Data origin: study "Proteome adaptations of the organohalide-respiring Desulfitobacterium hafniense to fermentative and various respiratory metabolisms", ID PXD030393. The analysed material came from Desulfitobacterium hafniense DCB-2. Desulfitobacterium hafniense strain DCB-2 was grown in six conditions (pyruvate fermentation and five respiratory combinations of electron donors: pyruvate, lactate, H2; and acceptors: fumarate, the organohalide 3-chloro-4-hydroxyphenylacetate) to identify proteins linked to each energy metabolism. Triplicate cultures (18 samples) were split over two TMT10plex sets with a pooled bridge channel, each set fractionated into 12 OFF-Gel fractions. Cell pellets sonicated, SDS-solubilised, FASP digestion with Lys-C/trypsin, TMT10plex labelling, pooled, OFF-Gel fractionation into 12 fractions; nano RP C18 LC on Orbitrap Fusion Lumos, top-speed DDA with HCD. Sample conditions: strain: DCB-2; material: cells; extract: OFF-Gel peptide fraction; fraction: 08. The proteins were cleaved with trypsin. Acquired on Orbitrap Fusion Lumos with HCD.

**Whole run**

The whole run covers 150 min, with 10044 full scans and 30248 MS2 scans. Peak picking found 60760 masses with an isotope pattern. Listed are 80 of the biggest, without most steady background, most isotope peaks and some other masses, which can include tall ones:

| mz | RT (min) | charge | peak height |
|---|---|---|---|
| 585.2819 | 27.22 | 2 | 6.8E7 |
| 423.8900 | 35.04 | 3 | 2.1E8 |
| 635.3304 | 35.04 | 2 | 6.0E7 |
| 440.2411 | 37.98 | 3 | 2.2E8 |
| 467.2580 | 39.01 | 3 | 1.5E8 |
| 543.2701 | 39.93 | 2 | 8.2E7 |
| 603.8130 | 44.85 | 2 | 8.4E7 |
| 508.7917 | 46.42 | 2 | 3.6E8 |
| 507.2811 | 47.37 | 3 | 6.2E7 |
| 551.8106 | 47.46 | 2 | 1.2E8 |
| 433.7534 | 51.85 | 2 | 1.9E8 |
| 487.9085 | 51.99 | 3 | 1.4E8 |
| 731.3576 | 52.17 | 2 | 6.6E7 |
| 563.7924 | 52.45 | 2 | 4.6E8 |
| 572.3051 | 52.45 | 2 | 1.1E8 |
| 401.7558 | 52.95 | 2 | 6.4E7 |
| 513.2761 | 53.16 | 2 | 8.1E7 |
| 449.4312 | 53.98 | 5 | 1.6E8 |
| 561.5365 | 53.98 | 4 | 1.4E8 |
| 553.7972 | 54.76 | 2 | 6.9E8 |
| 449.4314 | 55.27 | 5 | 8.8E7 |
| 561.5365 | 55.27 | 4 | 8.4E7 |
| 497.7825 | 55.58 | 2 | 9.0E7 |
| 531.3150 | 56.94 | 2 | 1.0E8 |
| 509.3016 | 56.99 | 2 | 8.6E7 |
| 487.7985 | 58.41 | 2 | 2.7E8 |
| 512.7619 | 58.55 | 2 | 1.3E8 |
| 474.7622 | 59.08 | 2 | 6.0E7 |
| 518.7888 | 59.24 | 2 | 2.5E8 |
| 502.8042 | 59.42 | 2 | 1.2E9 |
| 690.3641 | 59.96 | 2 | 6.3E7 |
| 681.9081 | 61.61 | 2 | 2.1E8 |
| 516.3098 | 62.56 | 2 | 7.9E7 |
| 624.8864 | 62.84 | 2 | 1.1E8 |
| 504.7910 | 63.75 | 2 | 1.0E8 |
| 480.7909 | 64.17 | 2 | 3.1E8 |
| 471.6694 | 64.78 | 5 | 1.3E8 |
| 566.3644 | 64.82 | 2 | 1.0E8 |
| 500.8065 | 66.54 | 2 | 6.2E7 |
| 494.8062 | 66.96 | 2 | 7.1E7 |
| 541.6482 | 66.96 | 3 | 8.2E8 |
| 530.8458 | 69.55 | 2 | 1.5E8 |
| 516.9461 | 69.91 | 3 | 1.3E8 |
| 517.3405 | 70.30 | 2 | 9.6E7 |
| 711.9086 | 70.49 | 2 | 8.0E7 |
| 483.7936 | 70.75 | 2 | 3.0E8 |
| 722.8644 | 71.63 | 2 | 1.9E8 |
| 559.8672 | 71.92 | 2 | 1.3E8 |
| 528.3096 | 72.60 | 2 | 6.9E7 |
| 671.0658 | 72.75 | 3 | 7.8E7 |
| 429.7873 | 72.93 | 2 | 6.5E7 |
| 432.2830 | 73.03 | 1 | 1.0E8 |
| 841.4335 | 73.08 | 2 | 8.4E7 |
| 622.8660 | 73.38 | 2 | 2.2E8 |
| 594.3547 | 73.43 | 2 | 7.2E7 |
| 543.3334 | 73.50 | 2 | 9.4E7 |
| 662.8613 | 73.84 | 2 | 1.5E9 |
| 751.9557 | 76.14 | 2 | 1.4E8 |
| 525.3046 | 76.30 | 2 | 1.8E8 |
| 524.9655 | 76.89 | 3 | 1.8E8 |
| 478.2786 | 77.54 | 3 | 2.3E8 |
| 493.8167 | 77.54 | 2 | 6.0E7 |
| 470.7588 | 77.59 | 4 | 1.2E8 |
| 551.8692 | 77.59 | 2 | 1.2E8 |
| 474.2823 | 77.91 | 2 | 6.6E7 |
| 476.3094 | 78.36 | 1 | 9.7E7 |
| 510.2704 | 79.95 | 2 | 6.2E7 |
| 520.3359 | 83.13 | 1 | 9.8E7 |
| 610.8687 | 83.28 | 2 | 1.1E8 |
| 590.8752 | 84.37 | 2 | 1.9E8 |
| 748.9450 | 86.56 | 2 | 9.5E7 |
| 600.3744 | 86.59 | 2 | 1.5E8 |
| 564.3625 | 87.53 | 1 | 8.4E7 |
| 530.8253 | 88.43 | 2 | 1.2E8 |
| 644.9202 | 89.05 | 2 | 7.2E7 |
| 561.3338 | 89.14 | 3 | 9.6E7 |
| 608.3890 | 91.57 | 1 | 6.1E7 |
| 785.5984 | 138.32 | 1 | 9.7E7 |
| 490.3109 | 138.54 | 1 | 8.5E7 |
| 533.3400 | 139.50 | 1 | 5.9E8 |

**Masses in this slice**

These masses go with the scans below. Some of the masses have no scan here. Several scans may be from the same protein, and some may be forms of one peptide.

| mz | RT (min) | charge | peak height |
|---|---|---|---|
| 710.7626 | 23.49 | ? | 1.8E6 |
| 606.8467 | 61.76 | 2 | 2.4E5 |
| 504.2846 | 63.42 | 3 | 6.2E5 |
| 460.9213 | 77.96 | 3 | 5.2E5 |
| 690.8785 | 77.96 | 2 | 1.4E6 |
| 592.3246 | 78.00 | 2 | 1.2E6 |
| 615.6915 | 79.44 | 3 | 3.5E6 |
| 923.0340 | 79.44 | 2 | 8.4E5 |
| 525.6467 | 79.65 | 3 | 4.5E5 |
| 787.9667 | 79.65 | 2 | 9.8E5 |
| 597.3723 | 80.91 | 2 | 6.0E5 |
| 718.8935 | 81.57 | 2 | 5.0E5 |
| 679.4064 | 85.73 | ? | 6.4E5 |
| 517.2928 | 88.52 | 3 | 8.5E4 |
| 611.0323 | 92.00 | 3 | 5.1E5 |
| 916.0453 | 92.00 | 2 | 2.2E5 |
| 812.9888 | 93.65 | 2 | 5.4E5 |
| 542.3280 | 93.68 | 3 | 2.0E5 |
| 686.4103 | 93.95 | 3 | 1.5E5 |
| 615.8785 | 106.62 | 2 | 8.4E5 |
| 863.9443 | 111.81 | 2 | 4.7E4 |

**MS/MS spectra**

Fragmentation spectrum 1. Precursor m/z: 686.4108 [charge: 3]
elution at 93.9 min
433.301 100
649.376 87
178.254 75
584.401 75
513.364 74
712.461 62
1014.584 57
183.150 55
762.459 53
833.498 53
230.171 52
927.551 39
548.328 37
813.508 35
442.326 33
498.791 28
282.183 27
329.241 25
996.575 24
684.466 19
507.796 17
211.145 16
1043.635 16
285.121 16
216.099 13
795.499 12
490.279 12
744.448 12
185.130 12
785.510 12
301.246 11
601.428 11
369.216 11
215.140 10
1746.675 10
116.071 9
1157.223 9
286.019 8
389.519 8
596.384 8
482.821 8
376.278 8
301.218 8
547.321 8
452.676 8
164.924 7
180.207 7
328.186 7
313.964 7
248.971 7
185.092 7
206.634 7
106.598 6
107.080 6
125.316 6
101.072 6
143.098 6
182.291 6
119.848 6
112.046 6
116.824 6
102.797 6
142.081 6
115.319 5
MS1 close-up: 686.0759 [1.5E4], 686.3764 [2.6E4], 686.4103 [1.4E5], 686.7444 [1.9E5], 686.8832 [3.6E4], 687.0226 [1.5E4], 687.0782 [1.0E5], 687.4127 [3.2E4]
Interpreted peaks:
| m/z | ion |
|---|---|
| 376.278 | y(1) |
| 433.301 | y(2) |
| 548.328 | y(3) |
| 649.376 | y(4) |
| 762.459 | y(5) |
| 833.498 | y(6) |
| 1043.635 | y(8) |
| 329.241 | b(1) |
| 442.326 | b(2) |
| 513.364 | b(3) |
| 584.401 | b(4) |
| 712.461 | b(5) |
| 813.508 | b(6) |
| 927.551 | b(7) |
| 1014.584 | b(8) |
| 744.448 | y(5)-H2O |
| 795.499 | b(6)-H2O |
| 996.575 | b(8)-H2O |
| 301.246 | a(1) |
| 684.466 | a(5) |
| 785.510 | a(6) |
| 183.150 | int(PI-CO) |
| 185.092 | int(SP) |
| 185.130 | int(LA) |
| 211.145 | int(PI) |
| 215.140 | int(LT) |
| 216.099 | int(TN) |
| 282.183 | int(PIA) |
| 369.216 | int(SPIA) |
| 101.072 | immonium Q |
| 230.171 | cleaved tag |
First choice: (+229.16)-VLAAQTNSPIALTDGK(+229.16)
Est. probability: 99%
Source protein: Putative cell wall binding repeat 2-containing protein (Dhaf_4483, B8FWI6)

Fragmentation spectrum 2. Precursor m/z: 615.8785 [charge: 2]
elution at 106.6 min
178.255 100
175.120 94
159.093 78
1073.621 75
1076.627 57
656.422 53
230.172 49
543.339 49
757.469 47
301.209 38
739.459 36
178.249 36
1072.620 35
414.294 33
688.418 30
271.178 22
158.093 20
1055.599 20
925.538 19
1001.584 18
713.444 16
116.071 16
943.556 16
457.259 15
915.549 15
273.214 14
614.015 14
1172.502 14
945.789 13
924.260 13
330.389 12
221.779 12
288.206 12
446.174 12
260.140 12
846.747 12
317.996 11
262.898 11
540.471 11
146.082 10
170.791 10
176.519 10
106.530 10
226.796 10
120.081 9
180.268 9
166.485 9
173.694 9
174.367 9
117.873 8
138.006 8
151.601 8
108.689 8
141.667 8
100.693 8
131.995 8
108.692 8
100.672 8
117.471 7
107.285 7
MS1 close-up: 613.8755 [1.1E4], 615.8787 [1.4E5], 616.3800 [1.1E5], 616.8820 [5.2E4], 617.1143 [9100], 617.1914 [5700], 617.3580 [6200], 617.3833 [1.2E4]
Interpreted peaks:
| m/z | ion |
|---|---|
| 175.120 | y(1) |
| 288.206 | y(2) |
| 688.418 | y(5) |
| 301.209 | b(1) |
| 414.294 | b(2) |
| 543.339 | b(3) |
| 656.422 | b(4) |
| 757.469 | b(5) |
| 943.556 | b(6) |
| 158.093 | y(1)-NH3 |
| 271.178 | y(2)-NH3 |
| 457.259 | y(3)-NH3 |
| 739.459 | b(5)-H2O |
| 925.538 | b(6)-H2O |
| 273.214 | a(1) |
| 159.093 | immonium W |
| 230.172 | cleaved tag |
First choice: (+229.16)-ALELTWLR
Est. probability: 99%
Source protein: Glyoxalase/bleomycin resistance protein/dioxygenase (Dhaf_4885, B8G0E3)

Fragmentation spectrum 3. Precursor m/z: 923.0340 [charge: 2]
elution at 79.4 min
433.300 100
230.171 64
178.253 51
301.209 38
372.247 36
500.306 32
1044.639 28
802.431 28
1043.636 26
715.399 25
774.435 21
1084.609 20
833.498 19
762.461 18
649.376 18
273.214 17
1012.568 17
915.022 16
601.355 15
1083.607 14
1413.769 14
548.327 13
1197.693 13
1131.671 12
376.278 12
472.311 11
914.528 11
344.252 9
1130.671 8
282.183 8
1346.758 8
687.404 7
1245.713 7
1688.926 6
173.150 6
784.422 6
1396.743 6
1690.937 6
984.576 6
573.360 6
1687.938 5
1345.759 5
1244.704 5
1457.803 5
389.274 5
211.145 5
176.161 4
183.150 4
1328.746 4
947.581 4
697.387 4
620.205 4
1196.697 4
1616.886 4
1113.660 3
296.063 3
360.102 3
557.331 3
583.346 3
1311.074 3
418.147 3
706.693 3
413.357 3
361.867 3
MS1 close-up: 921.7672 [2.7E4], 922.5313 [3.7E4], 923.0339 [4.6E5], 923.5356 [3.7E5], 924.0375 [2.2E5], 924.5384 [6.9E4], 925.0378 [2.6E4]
Compared with scan 1, the neutral mass is about 212.16 Da lighter. Recurring here: that scan's y(1), y(2), y(3), y(4), y(5), y(6) and y(8). Moved by the same mass: that scan's b(3) to 301.209 (b(1) here), b(4) to 372.247 (b(2) here), b(5) to 500.306 (b(3) here), b(6) to 601.355 (b(4) here), b(7) to 715.399 (b(5) here).
Interpreted peaks:
| m/z | ion |
|---|---|
| 376.278 | y(1) |
| 433.300 | y(2) |
| 548.327 | y(3) |
| 649.376 | y(4) |
| 762.461 | y(5) |
| 833.498 | y(6) |
| 1043.636 | y(8) |
| 1130.671 | y(9) |
| 1244.704 | y(10) |
| 1345.759 | y(11) |
| 301.209 | b(1) |
| 372.247 | b(2) |
| 500.306 | b(3) |
| 601.355 | b(4) |
| 715.399 | b(5) |
| 802.431 | b(6) |
| 1012.568 | b(8) |
| 1083.607 | b(9) |
| 1196.697 | b(10) |
| 557.331 | y(9)-NH3^2 |
| 1328.746 | y(11)-NH3 |
| 583.346 | b(4)-H2O |
| 697.387 | b(5)-H2O |
| 784.422 | b(6)-H2O |
| 273.214 | a(1) |
| 344.252 | a(2) |
| 472.311 | a(3) |
| 573.360 | a(4) |
| 687.404 | a(5) |
| 774.435 | a(6) |
| 984.576 | a(8) |
| 914.528 | precursor-NH3^2 |
| 183.150 | int(PI-CO) |
| 211.145 | int(PI) |
| 282.183 | int(PIA) |
| 230.171 | cleaved tag |
| 915.022 | precursor-NH3^2 iso1 |
| 1044.639 | y(8) iso1 |
| 1084.609 | b(9) iso1 |
| 1245.713 | y(10) iso1 |
| 1346.758 | y(11) iso1 |
First choice: (+229.16)-AAQTNSPIALTDGK(+229.16)
Est. probability: 99%
Source protein: Putative cell wall binding repeat 2-containing protein (Dhaf_4483, B8FWI6)

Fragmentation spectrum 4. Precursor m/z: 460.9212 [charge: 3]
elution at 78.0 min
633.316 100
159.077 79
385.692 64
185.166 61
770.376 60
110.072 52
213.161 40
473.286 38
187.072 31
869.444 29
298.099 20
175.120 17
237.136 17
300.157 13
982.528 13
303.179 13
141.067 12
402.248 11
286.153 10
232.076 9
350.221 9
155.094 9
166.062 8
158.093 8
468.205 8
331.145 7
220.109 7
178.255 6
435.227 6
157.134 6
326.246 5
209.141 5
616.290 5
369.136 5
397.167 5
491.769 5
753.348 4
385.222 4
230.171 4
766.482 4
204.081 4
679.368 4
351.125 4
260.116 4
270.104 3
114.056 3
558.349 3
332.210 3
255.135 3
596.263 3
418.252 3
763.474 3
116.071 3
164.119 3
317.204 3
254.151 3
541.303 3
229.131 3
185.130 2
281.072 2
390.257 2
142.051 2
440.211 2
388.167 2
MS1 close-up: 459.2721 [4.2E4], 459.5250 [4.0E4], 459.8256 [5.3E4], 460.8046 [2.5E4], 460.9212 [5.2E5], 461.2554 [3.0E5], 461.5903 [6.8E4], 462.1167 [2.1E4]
Interpreted peaks:
| m/z | ion |
|---|---|
| 175.120 | y(1) |
| 303.179 | y(3) |
| 402.248 | y(4) |
| 473.286 | y(5) |
| 633.316 | y(6) |
| 770.376 | y(7) |
| 385.692 | y(7)^2 |
| 869.444 | y(8) |
| 435.227 | y(8)^2 |
| 982.528 | y(9) |
| 491.769 | y(9)^2 |
| 541.303 | y(10)^2 |
| 187.072 | b(2) |
| 300.157 | b(3) |
| 158.093 | y(1)-NH3 |
| 229.131 | y(2)-NH3 |
| 286.153 | y(3)-NH3 |
| 385.222 | y(4)-NH3 |
| 616.290 | y(6)-NH3 |
| 753.348 | y(7)-NH3 |
| 159.077 | a(2) |
| 157.134 | int(AL-CO) |
| 185.130 | int(AL) |
| 185.166 | int(LV-CO) |
| 204.081 | int(C(+57.02)A-CO) |
| 209.141 | int(VH-CO) |
| 213.161 | int(LV) |
| 232.076 | int(C(+57.02)A) |
| 237.136 | int(VH) |
| 270.104 | int(HC(+57.02)-CO) |
| 298.099 | int(HC(+57.02)) |
| 326.246 | int(LVL) |
| 331.145 | int(C(+57.02)AV) |
| 350.221 | int(LVH) |
| 369.136 | int(HC(+57.02)A) |
| 388.167 | int(C(+57.02)AVG) |
| 397.167 | int(VHC(+57.02)) |
| 468.205 | int(VHC(+57.02)A) |
| 110.072 | immonium H |
First choice: DALVLVHC(+57.02)AVGAR
Est. probability: 99%
Source protein: Rhodanese domain protein (Dhaf_1513, B8FP40)

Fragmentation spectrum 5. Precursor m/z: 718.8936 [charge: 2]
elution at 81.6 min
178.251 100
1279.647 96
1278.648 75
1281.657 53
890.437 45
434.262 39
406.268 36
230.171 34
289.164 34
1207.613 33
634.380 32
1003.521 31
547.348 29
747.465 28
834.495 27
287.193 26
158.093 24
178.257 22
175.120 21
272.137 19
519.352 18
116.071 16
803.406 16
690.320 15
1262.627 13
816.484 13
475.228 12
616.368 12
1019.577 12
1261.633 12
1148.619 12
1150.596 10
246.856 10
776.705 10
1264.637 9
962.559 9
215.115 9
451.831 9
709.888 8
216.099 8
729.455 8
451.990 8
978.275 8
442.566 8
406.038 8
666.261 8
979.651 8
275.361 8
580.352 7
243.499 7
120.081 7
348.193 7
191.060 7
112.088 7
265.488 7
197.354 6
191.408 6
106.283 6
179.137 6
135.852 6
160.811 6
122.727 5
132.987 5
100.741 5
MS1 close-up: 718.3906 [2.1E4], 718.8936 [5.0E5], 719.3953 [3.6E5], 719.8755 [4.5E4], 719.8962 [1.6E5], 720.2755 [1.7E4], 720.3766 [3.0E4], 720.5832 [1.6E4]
Interpreted peaks:
| m/z | ion |
|---|---|
| 175.120 | y(1) |
| 289.164 | y(3) |
| 475.228 | y(5) |
| 690.320 | y(7) |
| 803.406 | y(8) |
| 890.437 | y(9) |
| 1003.521 | y(10) |
| 1150.596 | y(11) |
| 287.193 | b(1) |
| 434.262 | b(2) |
| 547.348 | b(3) |
| 634.380 | b(4) |
| 747.465 | b(5) |
| 834.495 | b(6) |
| 962.559 | b(7) |
| 1019.577 | b(8) |
| 1148.619 | b(9) |
| 158.093 | y(1)-NH3 |
| 215.115 | y(2)-NH3 |
| 272.137 | y(3)-NH3 |
| 616.368 | b(4)-H2O |
| 729.455 | b(5)-H2O |
| 816.484 | b(6)-H2O |
| 406.268 | a(2) |
| 519.352 | a(3) |
| 709.888 | precursor-H2O^2 |
| 216.099 | int(SQ) |
| 348.193 | int(FIS) |
| 112.088 | immonium R-NH3 |
| 120.081 | immonium F |
| 230.171 | cleaved tag |
First choice: (+229.16)-GFISLSQGEGGR
Est. probability: 99%
Source protein: Uncharacterized protein (Dhaf_2558, B8FV76)

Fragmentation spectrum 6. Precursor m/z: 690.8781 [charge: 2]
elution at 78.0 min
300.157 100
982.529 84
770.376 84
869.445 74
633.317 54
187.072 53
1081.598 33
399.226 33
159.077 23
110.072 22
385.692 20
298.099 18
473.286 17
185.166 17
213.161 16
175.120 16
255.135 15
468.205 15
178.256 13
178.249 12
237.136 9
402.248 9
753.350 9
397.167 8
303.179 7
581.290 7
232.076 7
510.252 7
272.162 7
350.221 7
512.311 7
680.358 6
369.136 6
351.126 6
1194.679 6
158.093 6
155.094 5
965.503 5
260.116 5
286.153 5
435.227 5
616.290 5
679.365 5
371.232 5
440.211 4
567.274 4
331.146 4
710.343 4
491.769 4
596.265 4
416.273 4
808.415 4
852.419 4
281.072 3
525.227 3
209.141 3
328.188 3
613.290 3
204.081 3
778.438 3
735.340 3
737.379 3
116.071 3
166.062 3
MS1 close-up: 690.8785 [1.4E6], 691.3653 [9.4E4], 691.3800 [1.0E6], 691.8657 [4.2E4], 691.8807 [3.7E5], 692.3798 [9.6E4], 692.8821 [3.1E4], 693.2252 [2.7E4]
Same neutral mass as scan 4, in a different charge state and at about the same time. Shared peaks include that scan's y(5), y(6), y(7), y(7)^2, y(8), y(8)^2, y(9) and y(9)^2.
Interpreted peaks:
| m/z | ion |
|---|---|
| 175.120 | y(1) |
| 303.179 | y(3) |
| 402.248 | y(4) |
| 473.286 | y(5) |
| 633.317 | y(6) |
| 770.376 | y(7) |
| 385.692 | y(7)^2 |
| 869.445 | y(8) |
| 435.227 | y(8)^2 |
| 982.529 | y(9) |
| 491.769 | y(9)^2 |
| 1081.598 | y(10) |
| 1194.679 | y(11) |
| 187.072 | b(2) |
| 300.157 | b(3) |
| 399.226 | b(4) |
| 512.311 | b(5) |
| 158.093 | y(1)-NH3 |
| 286.153 | y(3)-NH3 |
| 616.290 | y(6)-NH3 |
| 753.350 | y(7)-NH3 |
| 852.419 | y(8)-NH3 |
| 965.503 | y(9)-NH3 |
| 159.077 | a(2) |
| 272.162 | a(3) |
| 371.232 | a(4) |
| 185.166 | int(LV-CO) |
| 204.081 | int(C(+57.02)A-CO) |
| 209.141 | int(VH-CO) |
| 213.161 | int(LV) |
| 232.076 | int(C(+57.02)A) |
| 237.136 | int(VH) |
| 298.099 | int(HC(+57.02)) |
| 331.146 | int(C(+57.02)AV) |
| 350.221 | int(LVH) |
| 369.136 | int(HC(+57.02)A) |
| 397.167 | int(VHC(+57.02)) |
| 468.205 | int(VHC(+57.02)A) |
| 510.252 | int(LVHC(+57.02)) |
| 110.072 | immonium H |
First choice: DALVLVHC(+57.02)AVGAR
Est. probability: 99%
Source protein: Rhodanese domain protein (Dhaf_1513, B8FP40)

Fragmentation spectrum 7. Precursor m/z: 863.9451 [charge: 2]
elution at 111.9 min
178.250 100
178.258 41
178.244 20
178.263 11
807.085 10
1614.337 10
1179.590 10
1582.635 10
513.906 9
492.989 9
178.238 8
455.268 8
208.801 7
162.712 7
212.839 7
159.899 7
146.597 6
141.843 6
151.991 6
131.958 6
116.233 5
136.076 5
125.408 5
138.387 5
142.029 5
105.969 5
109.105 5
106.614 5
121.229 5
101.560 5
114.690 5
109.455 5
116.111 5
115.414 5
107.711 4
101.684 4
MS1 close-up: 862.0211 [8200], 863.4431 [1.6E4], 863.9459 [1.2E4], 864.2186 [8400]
Interpreted peaks: nothing assigned
First choice: unassigned

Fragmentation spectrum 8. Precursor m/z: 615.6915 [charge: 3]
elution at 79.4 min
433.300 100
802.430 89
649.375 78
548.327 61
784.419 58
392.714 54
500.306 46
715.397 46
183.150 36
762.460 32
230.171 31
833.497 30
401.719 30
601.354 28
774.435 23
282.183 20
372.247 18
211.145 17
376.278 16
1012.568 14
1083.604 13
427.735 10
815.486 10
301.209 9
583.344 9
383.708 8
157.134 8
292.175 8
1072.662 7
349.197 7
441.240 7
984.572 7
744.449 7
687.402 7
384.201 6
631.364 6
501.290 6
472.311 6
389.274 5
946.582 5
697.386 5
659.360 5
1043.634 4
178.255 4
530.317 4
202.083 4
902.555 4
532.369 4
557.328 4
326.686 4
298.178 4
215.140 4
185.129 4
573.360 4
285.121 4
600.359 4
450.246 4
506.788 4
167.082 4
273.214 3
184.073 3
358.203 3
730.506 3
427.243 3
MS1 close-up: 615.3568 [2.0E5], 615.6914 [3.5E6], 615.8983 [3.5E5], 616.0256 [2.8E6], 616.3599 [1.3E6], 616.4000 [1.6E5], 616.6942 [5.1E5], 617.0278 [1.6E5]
Same neutral mass as scan 3, in a different charge state and at about the same time. The peaks in common include scan 3's b(9), y(1), y(2), y(3), y(4), y(5), y(6) and y(8).
Interpreted peaks:
| m/z | ion |
|---|---|
| 376.278 | y(1) |
| 433.300 | y(2) |
| 548.327 | y(3) |
| 649.375 | y(4) |
| 762.460 | y(5) |
| 833.497 | y(6) |
| 946.582 | y(7) |
| 1043.634 | y(8) |
| 301.209 | b(1) |
| 372.247 | b(2) |
| 500.306 | b(3) |
| 601.354 | b(4) |
| 715.397 | b(5) |
| 802.430 | b(6) |
| 1012.568 | b(8) |
| 1083.604 | b(9) |
| 530.317 | y(3)-H2O |
| 631.364 | y(4)-H2O |
| 744.449 | y(5)-H2O |
| 815.486 | y(6)-H2O |
| 557.328 | y(9)-NH3^2 |
| 583.344 | b(4)-H2O |
| 697.386 | b(5)-H2O |
| 784.419 | b(6)-H2O |
| 273.214 | a(1) |
| 472.311 | a(3) |
| 573.360 | a(4) |
| 687.402 | a(5) |
| 774.435 | a(6) |
| 984.572 | a(8) |
| 157.134 | int(IA-CO) |
| 183.150 | int(PI-CO) |
| 184.073 | int(NS-H2O) |
| 185.129 | int(IA) |
| 202.083 | int(NS) |
| 211.145 | int(PI) |
| 215.140 | int(LT) |
| 282.183 | int(PIA) |
| 298.178 | int(SPI) |
| 230.171 | cleaved tag |
First choice: (+229.16)-AAQTNSPIALTDGK(+229.16)
Est. probability: 99%
Source protein: Putative cell wall binding repeat 2-containing protein (Dhaf_4483, B8FWI6)

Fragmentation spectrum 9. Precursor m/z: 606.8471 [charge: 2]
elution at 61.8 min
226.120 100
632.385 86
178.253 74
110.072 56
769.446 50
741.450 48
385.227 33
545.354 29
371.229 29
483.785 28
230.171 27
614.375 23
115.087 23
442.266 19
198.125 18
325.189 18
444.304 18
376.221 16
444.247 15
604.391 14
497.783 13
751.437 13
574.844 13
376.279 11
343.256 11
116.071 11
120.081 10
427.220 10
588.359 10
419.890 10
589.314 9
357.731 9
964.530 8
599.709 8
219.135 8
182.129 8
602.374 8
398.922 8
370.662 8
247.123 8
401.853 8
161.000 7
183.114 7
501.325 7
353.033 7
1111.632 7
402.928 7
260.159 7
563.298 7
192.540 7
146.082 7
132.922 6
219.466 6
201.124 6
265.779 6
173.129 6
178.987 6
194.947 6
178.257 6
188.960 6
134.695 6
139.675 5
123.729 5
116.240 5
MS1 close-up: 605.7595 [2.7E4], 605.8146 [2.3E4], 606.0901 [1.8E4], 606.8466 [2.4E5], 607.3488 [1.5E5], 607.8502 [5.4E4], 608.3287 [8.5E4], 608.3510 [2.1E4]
Interpreted peaks:
| m/z | ion |
|---|---|
| 219.135 | y(2) |
| 444.247 | y(4) |
| 343.256 | b(1) |
| 444.304 | b(2) |
| 545.354 | b(3) |
| 632.385 | b(4) |
| 769.446 | b(5) |
| 385.227 | b(5)^2 |
| 497.783 | b(7)^2 |
| 201.124 | y(2)-H2O |
| 427.220 | y(4)-NH3 |
| 563.298 | y(5)-H2O |
| 614.375 | b(4)-H2O |
| 751.437 | b(5)-H2O |
| 376.221 | b(5)-H2O^2 |
| 604.391 | a(4) |
| 741.450 | a(5) |
| 325.189 | int(PQV) |
| 110.072 | immonium H |
| 230.171 | cleaved tag |
First choice: (+229.16)-LTTSHPQVT
Est. probability: 98%
Source protein: Putative cell wall binding repeat 2-containing protein (Dhaf_4483, B8FWI6)

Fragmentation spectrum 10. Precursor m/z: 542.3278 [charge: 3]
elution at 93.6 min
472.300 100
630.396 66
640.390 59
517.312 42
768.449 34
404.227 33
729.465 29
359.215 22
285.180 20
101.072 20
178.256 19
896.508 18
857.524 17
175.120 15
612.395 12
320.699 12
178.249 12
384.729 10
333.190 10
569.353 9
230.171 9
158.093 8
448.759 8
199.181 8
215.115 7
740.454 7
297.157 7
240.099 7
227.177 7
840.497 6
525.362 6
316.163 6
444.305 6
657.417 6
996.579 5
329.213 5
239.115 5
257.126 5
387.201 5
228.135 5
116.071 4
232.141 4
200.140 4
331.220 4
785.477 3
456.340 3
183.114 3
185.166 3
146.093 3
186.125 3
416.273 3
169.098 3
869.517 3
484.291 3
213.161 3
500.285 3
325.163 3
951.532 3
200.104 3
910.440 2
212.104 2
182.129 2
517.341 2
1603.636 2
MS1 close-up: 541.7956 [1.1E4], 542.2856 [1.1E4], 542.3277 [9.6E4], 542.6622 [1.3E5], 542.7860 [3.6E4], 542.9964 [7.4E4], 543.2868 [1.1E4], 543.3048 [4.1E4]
Interpreted peaks:
| m/z | ion |
|---|---|
| 175.120 | y(1) |
| 232.141 | y(2) |
| 333.190 | y(3) |
| 404.227 | y(4) |
| 517.312 | y(5) |
| 630.396 | y(6) |
| 729.465 | y(7) |
| 857.524 | y(8) |
| 359.215 | b(1) |
| 472.300 | b(2) |
| 569.353 | b(3) |
| 640.390 | b(4) |
| 768.449 | b(5) |
| 896.508 | b(6) |
| 158.093 | y(1)-NH3 |
| 215.115 | y(2)-NH3 |
| 316.163 | y(3)-NH3 |
| 387.201 | y(4)-NH3 |
| 500.285 | y(5)-NH3 |
| 840.497 | y(8)-NH3 |
| 484.291 | y(9)-H2O^2 |
| 331.220 | a(1) |
| 444.305 | a(2) |
| 612.395 | a(4) |
| 740.454 | a(5) |
| 169.098 | int(PA) |
| 185.166 | int(VL-CO) |
| 199.181 | int(LL-CO) |
| 200.104 | int(AQ) |
| 200.140 | int(QV-CO) |
| 213.161 | int(VL) |
| 227.177 | int(LL) |
| 228.135 | int(QV) |
| 257.126 | int(QQ) |
| 297.157 | int(PAQ) |
| 101.072 | immonium Q |
| 230.171 | cleaved tag |
First choice: (+229.16)-ELPAQQVLLATGR
Est. probability: 99%
Source protein: Dihydrolipoyl dehydrogenase (Dhaf_4074, B8FT67)

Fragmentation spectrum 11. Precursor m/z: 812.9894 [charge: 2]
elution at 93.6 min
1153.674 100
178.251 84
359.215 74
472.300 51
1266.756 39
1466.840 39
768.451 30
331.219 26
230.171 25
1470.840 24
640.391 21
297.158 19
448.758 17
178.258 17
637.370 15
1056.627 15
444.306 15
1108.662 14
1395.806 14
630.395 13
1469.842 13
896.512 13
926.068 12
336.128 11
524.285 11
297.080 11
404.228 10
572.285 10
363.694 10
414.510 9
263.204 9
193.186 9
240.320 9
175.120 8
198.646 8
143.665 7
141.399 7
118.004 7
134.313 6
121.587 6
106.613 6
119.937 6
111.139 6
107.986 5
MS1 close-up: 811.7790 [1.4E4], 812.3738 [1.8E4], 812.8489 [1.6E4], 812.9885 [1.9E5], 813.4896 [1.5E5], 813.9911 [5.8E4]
Same neutral mass as scan 10, in a different charge state and at about the same time. Recurring here: scan 10's b(1), b(2), b(4), b(5), b(6), y(1), y(4) and y(6).
Interpreted peaks:
| m/z | ion |
|---|---|
| 175.120 | y(1) |
| 404.228 | y(4) |
| 630.395 | y(6) |
| 1056.627 | y(10) |
| 1153.674 | y(11) |
| 1266.756 | y(12) |
| 359.215 | b(1) |
| 472.300 | b(2) |
| 640.391 | b(4) |
| 768.451 | b(5) |
| 896.512 | b(6) |
| 1108.662 | b(8) |
| 331.219 | a(1) |
| 444.306 | a(2) |
| 297.158 | int(PAQ) |
| 524.285 | int(PAQQV) |
| 637.370 | int(PAQQVL) |
| 230.171 | cleaved tag |
First choice: (+229.16)-ELPAQQVLLATGR
Est. probability: 99%
Source protein: Dihydrolipoyl dehydrogenase (Dhaf_4074, B8FT67)

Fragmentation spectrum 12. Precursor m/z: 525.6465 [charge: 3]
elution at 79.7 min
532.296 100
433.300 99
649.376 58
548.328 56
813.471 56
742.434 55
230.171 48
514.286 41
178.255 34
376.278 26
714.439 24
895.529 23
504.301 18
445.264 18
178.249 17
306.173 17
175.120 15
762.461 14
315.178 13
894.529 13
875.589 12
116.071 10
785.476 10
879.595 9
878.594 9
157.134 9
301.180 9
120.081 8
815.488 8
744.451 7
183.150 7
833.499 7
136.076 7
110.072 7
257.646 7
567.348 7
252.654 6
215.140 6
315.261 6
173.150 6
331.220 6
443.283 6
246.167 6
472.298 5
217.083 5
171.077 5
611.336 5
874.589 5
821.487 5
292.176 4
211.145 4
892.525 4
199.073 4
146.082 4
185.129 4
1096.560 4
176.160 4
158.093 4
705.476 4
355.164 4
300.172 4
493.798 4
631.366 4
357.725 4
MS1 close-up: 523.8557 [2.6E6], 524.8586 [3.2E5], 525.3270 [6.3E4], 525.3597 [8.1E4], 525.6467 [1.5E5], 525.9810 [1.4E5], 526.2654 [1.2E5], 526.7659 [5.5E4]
Compared with scan 8, the neutral mass is about 270.14 Da lighter. Recurring here: scan 8's y(1), y(2), y(3), y(4), y(5) and y(6). Moved by the same mass: scan 8's b(4) to 331.220 (b(1) here), b(5) to 445.264 (b(2) here), b(6) to 532.296 (b(3) here), b(8) to 742.434 (b(5) here), b(9) to 813.471 (b(6) here).
Interpreted peaks:
| m/z | ion |
|---|---|
| 376.278 | y(1) |
| 433.300 | y(2) |
| 548.328 | y(3) |
| 649.376 | y(4) |
| 762.461 | y(5) |
| 833.499 | y(6) |
| 331.220 | b(1) |
| 445.264 | b(2) |
| 532.296 | b(3) |
| 742.434 | b(5) |
| 813.471 | b(6) |
| 631.366 | y(4)-H2O |
| 744.451 | y(5)-H2O |
| 815.488 | y(6)-H2O |
| 514.286 | b(3)-H2O |
| 611.336 | b(4)-H2O |
| 504.301 | a(3) |
| 714.439 | a(5) |
| 785.476 | a(6) |
| 157.134 | int(IA-CO) |
| 183.150 | int(PI-CO) |
| 185.129 | int(IA) |
| 199.073 | int(TD-H2O) |
| 211.145 | int(PI) |
| 215.140 | int(LT) |
| 217.083 | int(TD) |
| 230.171 | cleaved tag |
First choice: (+229.16)-TNSPIALTDGK(+229.16)
Est. probability: 99%
Source protein: Putative cell wall binding repeat 2-containing protein (Dhaf_4483, B8FWI6)

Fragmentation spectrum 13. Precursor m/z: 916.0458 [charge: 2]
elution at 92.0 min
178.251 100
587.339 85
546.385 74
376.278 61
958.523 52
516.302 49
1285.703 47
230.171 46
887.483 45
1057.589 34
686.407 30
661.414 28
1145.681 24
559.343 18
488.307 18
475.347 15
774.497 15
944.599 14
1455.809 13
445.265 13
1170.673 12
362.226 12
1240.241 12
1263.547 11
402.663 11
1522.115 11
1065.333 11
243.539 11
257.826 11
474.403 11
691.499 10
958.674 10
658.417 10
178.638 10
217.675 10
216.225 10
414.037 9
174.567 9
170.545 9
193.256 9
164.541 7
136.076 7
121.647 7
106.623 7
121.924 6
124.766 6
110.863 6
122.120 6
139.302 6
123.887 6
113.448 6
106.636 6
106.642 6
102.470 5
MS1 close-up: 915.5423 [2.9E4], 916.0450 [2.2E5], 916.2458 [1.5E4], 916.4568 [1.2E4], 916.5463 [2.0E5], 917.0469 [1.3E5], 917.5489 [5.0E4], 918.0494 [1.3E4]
Interpreted peaks:
| m/z | ion |
|---|---|
| 376.278 | y(1) |
| 475.347 | y(2) |
| 546.385 | y(3) |
| 661.414 | y(4) |
| 774.497 | y(5) |
| 944.599 | y(7) |
| 1145.681 | y(9) |
| 445.265 | b(3) |
| 516.302 | b(4) |
| 587.339 | b(5) |
| 686.407 | b(6) |
| 887.483 | b(8) |
| 958.523 | b(9) |
| 1057.589 | b(10) |
| 1170.673 | b(11) |
| 1285.703 | b(12) |
| 1455.809 | b(14) |
| 488.307 | a(4) |
| 559.343 | a(5) |
| 658.417 | a(6) |
| 230.171 | cleaved tag |
First choice: (+229.16)-GGTAAVSNAVIDAVK(+229.16)
Est. probability: 99%
Source protein: Putative cell wall binding repeat 2-containing protein (Dhaf_4483, B8FWI6)

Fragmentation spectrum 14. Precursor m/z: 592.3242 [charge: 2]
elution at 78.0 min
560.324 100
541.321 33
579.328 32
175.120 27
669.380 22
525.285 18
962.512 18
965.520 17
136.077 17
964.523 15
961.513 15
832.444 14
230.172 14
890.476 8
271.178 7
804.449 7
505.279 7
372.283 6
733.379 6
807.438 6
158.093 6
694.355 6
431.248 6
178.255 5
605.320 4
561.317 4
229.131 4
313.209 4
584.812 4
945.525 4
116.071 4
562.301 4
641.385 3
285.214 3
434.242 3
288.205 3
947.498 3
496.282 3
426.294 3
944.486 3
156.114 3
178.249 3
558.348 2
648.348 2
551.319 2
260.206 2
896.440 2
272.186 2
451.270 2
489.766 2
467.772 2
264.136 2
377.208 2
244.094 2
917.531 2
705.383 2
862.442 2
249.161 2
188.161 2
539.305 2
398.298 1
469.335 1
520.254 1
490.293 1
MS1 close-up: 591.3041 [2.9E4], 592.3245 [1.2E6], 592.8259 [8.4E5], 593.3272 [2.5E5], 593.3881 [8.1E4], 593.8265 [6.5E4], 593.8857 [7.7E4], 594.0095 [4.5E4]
Interpreted peaks:
| m/z | ion |
|---|---|
| 175.120 | y(1) |
| 288.205 | y(2) |
| 451.270 | y(3) |
| 579.328 | y(4) |
| 694.355 | y(5) |
| 807.438 | y(6) |
| 377.208 | b(1) |
| 490.293 | b(2) |
| 605.320 | b(3) |
| 733.379 | b(4) |
| 896.440 | b(5) |
| 158.093 | y(1)-NH3 |
| 271.178 | y(2)-NH3 |
| 434.242 | y(3)-NH3 |
| 561.317 | y(4)-H2O |
| 562.301 | y(4)-NH3 |
| 426.294 | b(2)-CH4SO |
| 541.321 | b(3)-CH4SO |
| 669.380 | b(4)-CH4SO |
| 832.444 | b(5)-CH4SO |
| 945.525 | b(6)-CH4SO |
| 705.383 | a(4) |
| 560.324 | precursor-CH4SO^2 |
| 136.077 | immonium Y |
| 230.172 | cleaved tag |
First choice: (+229.16)-M(+15.99)LDQYLR
Est. probability: 99%
Source protein: Phage shock protein A, PspA (Dhaf_3317, B8G2I5)

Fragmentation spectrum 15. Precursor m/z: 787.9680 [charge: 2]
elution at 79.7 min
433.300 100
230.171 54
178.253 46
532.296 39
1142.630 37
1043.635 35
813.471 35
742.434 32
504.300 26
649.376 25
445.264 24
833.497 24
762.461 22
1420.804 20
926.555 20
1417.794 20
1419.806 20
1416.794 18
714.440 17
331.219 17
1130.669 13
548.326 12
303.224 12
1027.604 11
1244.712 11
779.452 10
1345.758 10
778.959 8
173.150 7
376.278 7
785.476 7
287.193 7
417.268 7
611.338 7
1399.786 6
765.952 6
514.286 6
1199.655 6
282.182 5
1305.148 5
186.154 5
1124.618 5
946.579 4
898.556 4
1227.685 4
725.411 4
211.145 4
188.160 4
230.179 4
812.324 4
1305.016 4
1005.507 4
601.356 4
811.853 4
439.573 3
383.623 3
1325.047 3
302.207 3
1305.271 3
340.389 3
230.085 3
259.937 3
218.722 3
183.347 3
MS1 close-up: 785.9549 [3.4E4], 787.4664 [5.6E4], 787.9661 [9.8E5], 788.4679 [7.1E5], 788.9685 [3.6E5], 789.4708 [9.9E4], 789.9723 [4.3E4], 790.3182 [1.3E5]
Same neutral mass as scan 12, at another charge and at about the same time. The peaks in common include scan 12's b(5), b(6), y(1), y(2), y(3), y(4), y(5) and y(6).
Interpreted peaks:
| m/z | ion |
|---|---|
| 376.278 | y(1) |
| 433.300 | y(2) |
| 548.326 | y(3) |
| 649.376 | y(4) |
| 762.461 | y(5) |
| 833.497 | y(6) |
| 946.579 | y(7) |
| 1043.635 | y(8) |
| 1130.669 | y(9) |
| 1244.712 | y(10) |
| 331.219 | b(1) |
| 445.264 | b(2) |
| 532.296 | b(3) |
| 742.434 | b(5) |
| 813.471 | b(6) |
| 926.555 | b(7) |
| 1027.604 | b(8) |
| 1142.630 | b(9) |
| 1199.655 | b(10) |
| 1227.685 | y(10)-NH3 |
| 514.286 | b(3)-H2O |
| 611.338 | b(4)-H2O |
| 725.411 | b(5)-NH3 |
| 1124.618 | b(9)-H2O |
| 303.224 | a(1) |
| 417.268 | a(2) |
| 504.300 | a(3) |
| 714.440 | a(5) |
| 785.476 | a(6) |
| 898.556 | a(7) |
| 778.959 | precursor-H2O^2 |
| 779.452 | precursor-NH3^2 |
| 211.145 | int(PI) |
| 282.182 | int(PIA) |
| 230.171 | cleaved tag |
First choice: (+229.16)-TNSPIALTDGK(+229.16)
Est. probability: 99%
Source protein: Putative cell wall binding repeat 2-containing protein (Dhaf_4483, B8FWI6)

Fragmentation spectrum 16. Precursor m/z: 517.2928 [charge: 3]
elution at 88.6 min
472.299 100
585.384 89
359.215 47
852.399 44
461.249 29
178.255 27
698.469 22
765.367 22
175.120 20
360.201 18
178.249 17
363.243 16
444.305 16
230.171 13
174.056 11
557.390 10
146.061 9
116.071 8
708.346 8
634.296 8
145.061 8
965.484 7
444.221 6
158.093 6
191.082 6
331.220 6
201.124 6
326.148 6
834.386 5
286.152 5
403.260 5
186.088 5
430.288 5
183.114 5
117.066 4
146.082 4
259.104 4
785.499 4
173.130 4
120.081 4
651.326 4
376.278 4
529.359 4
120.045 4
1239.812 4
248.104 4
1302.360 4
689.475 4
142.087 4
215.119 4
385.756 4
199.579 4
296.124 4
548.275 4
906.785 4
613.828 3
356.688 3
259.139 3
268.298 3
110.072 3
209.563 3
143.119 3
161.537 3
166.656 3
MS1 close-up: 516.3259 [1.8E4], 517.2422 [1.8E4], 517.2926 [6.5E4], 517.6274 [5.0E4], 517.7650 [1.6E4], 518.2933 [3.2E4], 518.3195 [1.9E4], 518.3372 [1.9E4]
Interpreted peaks:
| m/z | ion |
|---|---|
| 175.120 | y(1) |
| 360.201 | y(3) |
| 461.249 | y(4) |
| 651.326 | y(5) |
| 708.346 | y(6) |
| 765.367 | y(7) |
| 852.399 | y(8) |
| 965.484 | y(9) |
| 359.215 | b(1) |
| 472.299 | b(2) |
| 585.384 | b(3) |
| 698.469 | b(4) |
| 785.499 | b(5) |
| 158.093 | y(1)-NH3 |
| 286.152 | y(2)-NH3 |
| 444.221 | y(4)-NH3 |
| 634.296 | y(5)-NH3 |
| 834.386 | y(8)-H2O |
| 331.220 | a(1) |
| 444.305 | a(2) |
| 557.390 | a(3) |
| 117.066 | int(SG-CO) |
| 145.061 | int(SG) |
| 173.130 | int(LS-CO) |
| 183.114 | int(LS-H2O) |
| 186.088 | int(GQ) |
| 201.124 | int(LS) |
| 248.104 | int(GW(+3.99)) |
| 230.171 | cleaved tag |
First choice: (+229.16)-EIILSGGW(+3.99)TGQR
Est. probability: 90%
Source protein: Prephenate dehydrogenase (Dhaf_3393, B8FPH9)

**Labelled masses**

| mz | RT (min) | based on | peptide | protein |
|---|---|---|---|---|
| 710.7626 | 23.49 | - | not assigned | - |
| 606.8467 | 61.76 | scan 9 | (+229.16)-LTTSHPQVT | Putative cell wall binding repeat 2-containing protein (B8FWI6) |
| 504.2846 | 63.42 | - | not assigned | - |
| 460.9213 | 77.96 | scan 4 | DALVLVHC(+57.02)AVGAR | Rhodanese domain protein (B8FP40) |
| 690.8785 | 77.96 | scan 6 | DALVLVHC(+57.02)AVGAR | Rhodanese domain protein (B8FP40) |
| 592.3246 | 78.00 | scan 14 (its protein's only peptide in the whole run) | (+229.16)-M(+15.99)LDQYLR | Phage shock protein A, PspA (B8G2I5) (rests on one peptide) |
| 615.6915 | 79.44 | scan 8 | (+229.16)-AAQTNSPIALTDGK(+229.16) | Putative cell wall binding repeat 2-containing protein (B8FWI6) |
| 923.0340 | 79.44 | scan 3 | (+229.16)-AAQTNSPIALTDGK(+229.16) | Putative cell wall binding repeat 2-containing protein (B8FWI6) |
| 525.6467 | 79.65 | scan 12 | (+229.16)-TNSPIALTDGK(+229.16) | Putative cell wall binding repeat 2-containing protein (B8FWI6) |
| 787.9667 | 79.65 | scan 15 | (+229.16)-TNSPIALTDGK(+229.16) | Putative cell wall binding repeat 2-containing protein (B8FWI6) |
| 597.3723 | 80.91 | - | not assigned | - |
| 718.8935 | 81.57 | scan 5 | (+229.16)-GFISLSQGEGGR | Uncharacterized protein (B8FV76) |
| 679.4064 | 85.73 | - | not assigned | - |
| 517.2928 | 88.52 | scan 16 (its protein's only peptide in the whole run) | (+229.16)-EIILSGGW(+3.99)TGQR | Prephenate dehydrogenase (B8FPH9) (rests on one peptide) |
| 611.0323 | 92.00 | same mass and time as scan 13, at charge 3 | (+229.16)-GGTAAVSNAVIDAVK(+229.16) | Putative cell wall binding repeat 2-containing protein (B8FWI6) |
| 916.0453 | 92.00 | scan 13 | (+229.16)-GGTAAVSNAVIDAVK(+229.16) | Putative cell wall binding repeat 2-containing protein (B8FWI6) |
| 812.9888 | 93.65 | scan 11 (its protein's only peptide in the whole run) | (+229.16)-ELPAQQVLLATGR | Dihydrolipoyl dehydrogenase (B8FT67) (rests on one peptide) |
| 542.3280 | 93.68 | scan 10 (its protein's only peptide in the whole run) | (+229.16)-ELPAQQVLLATGR | Dihydrolipoyl dehydrogenase (B8FT67) (rests on one peptide) |
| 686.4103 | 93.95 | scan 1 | (+229.16)-VLAAQTNSPIALTDGK(+229.16) | Putative cell wall binding repeat 2-containing protein (B8FWI6) |
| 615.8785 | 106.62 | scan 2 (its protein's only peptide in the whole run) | (+229.16)-ALELTWLR | Glyoxalase/bleomycin resistance protein/dioxygenase (B8G0E3) (rests on one peptide) |
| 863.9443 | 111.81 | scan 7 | not assigned | - |

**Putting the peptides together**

- Scans 1, 3, 8, 9, 12, 13 and 15: 5 peptides of Putative cell wall binding repeat 2-containing protein (Dhaf_4483, B8FWI6). These scans cover residues 253-268, 288-302 and 564-572 of its 1135 residues.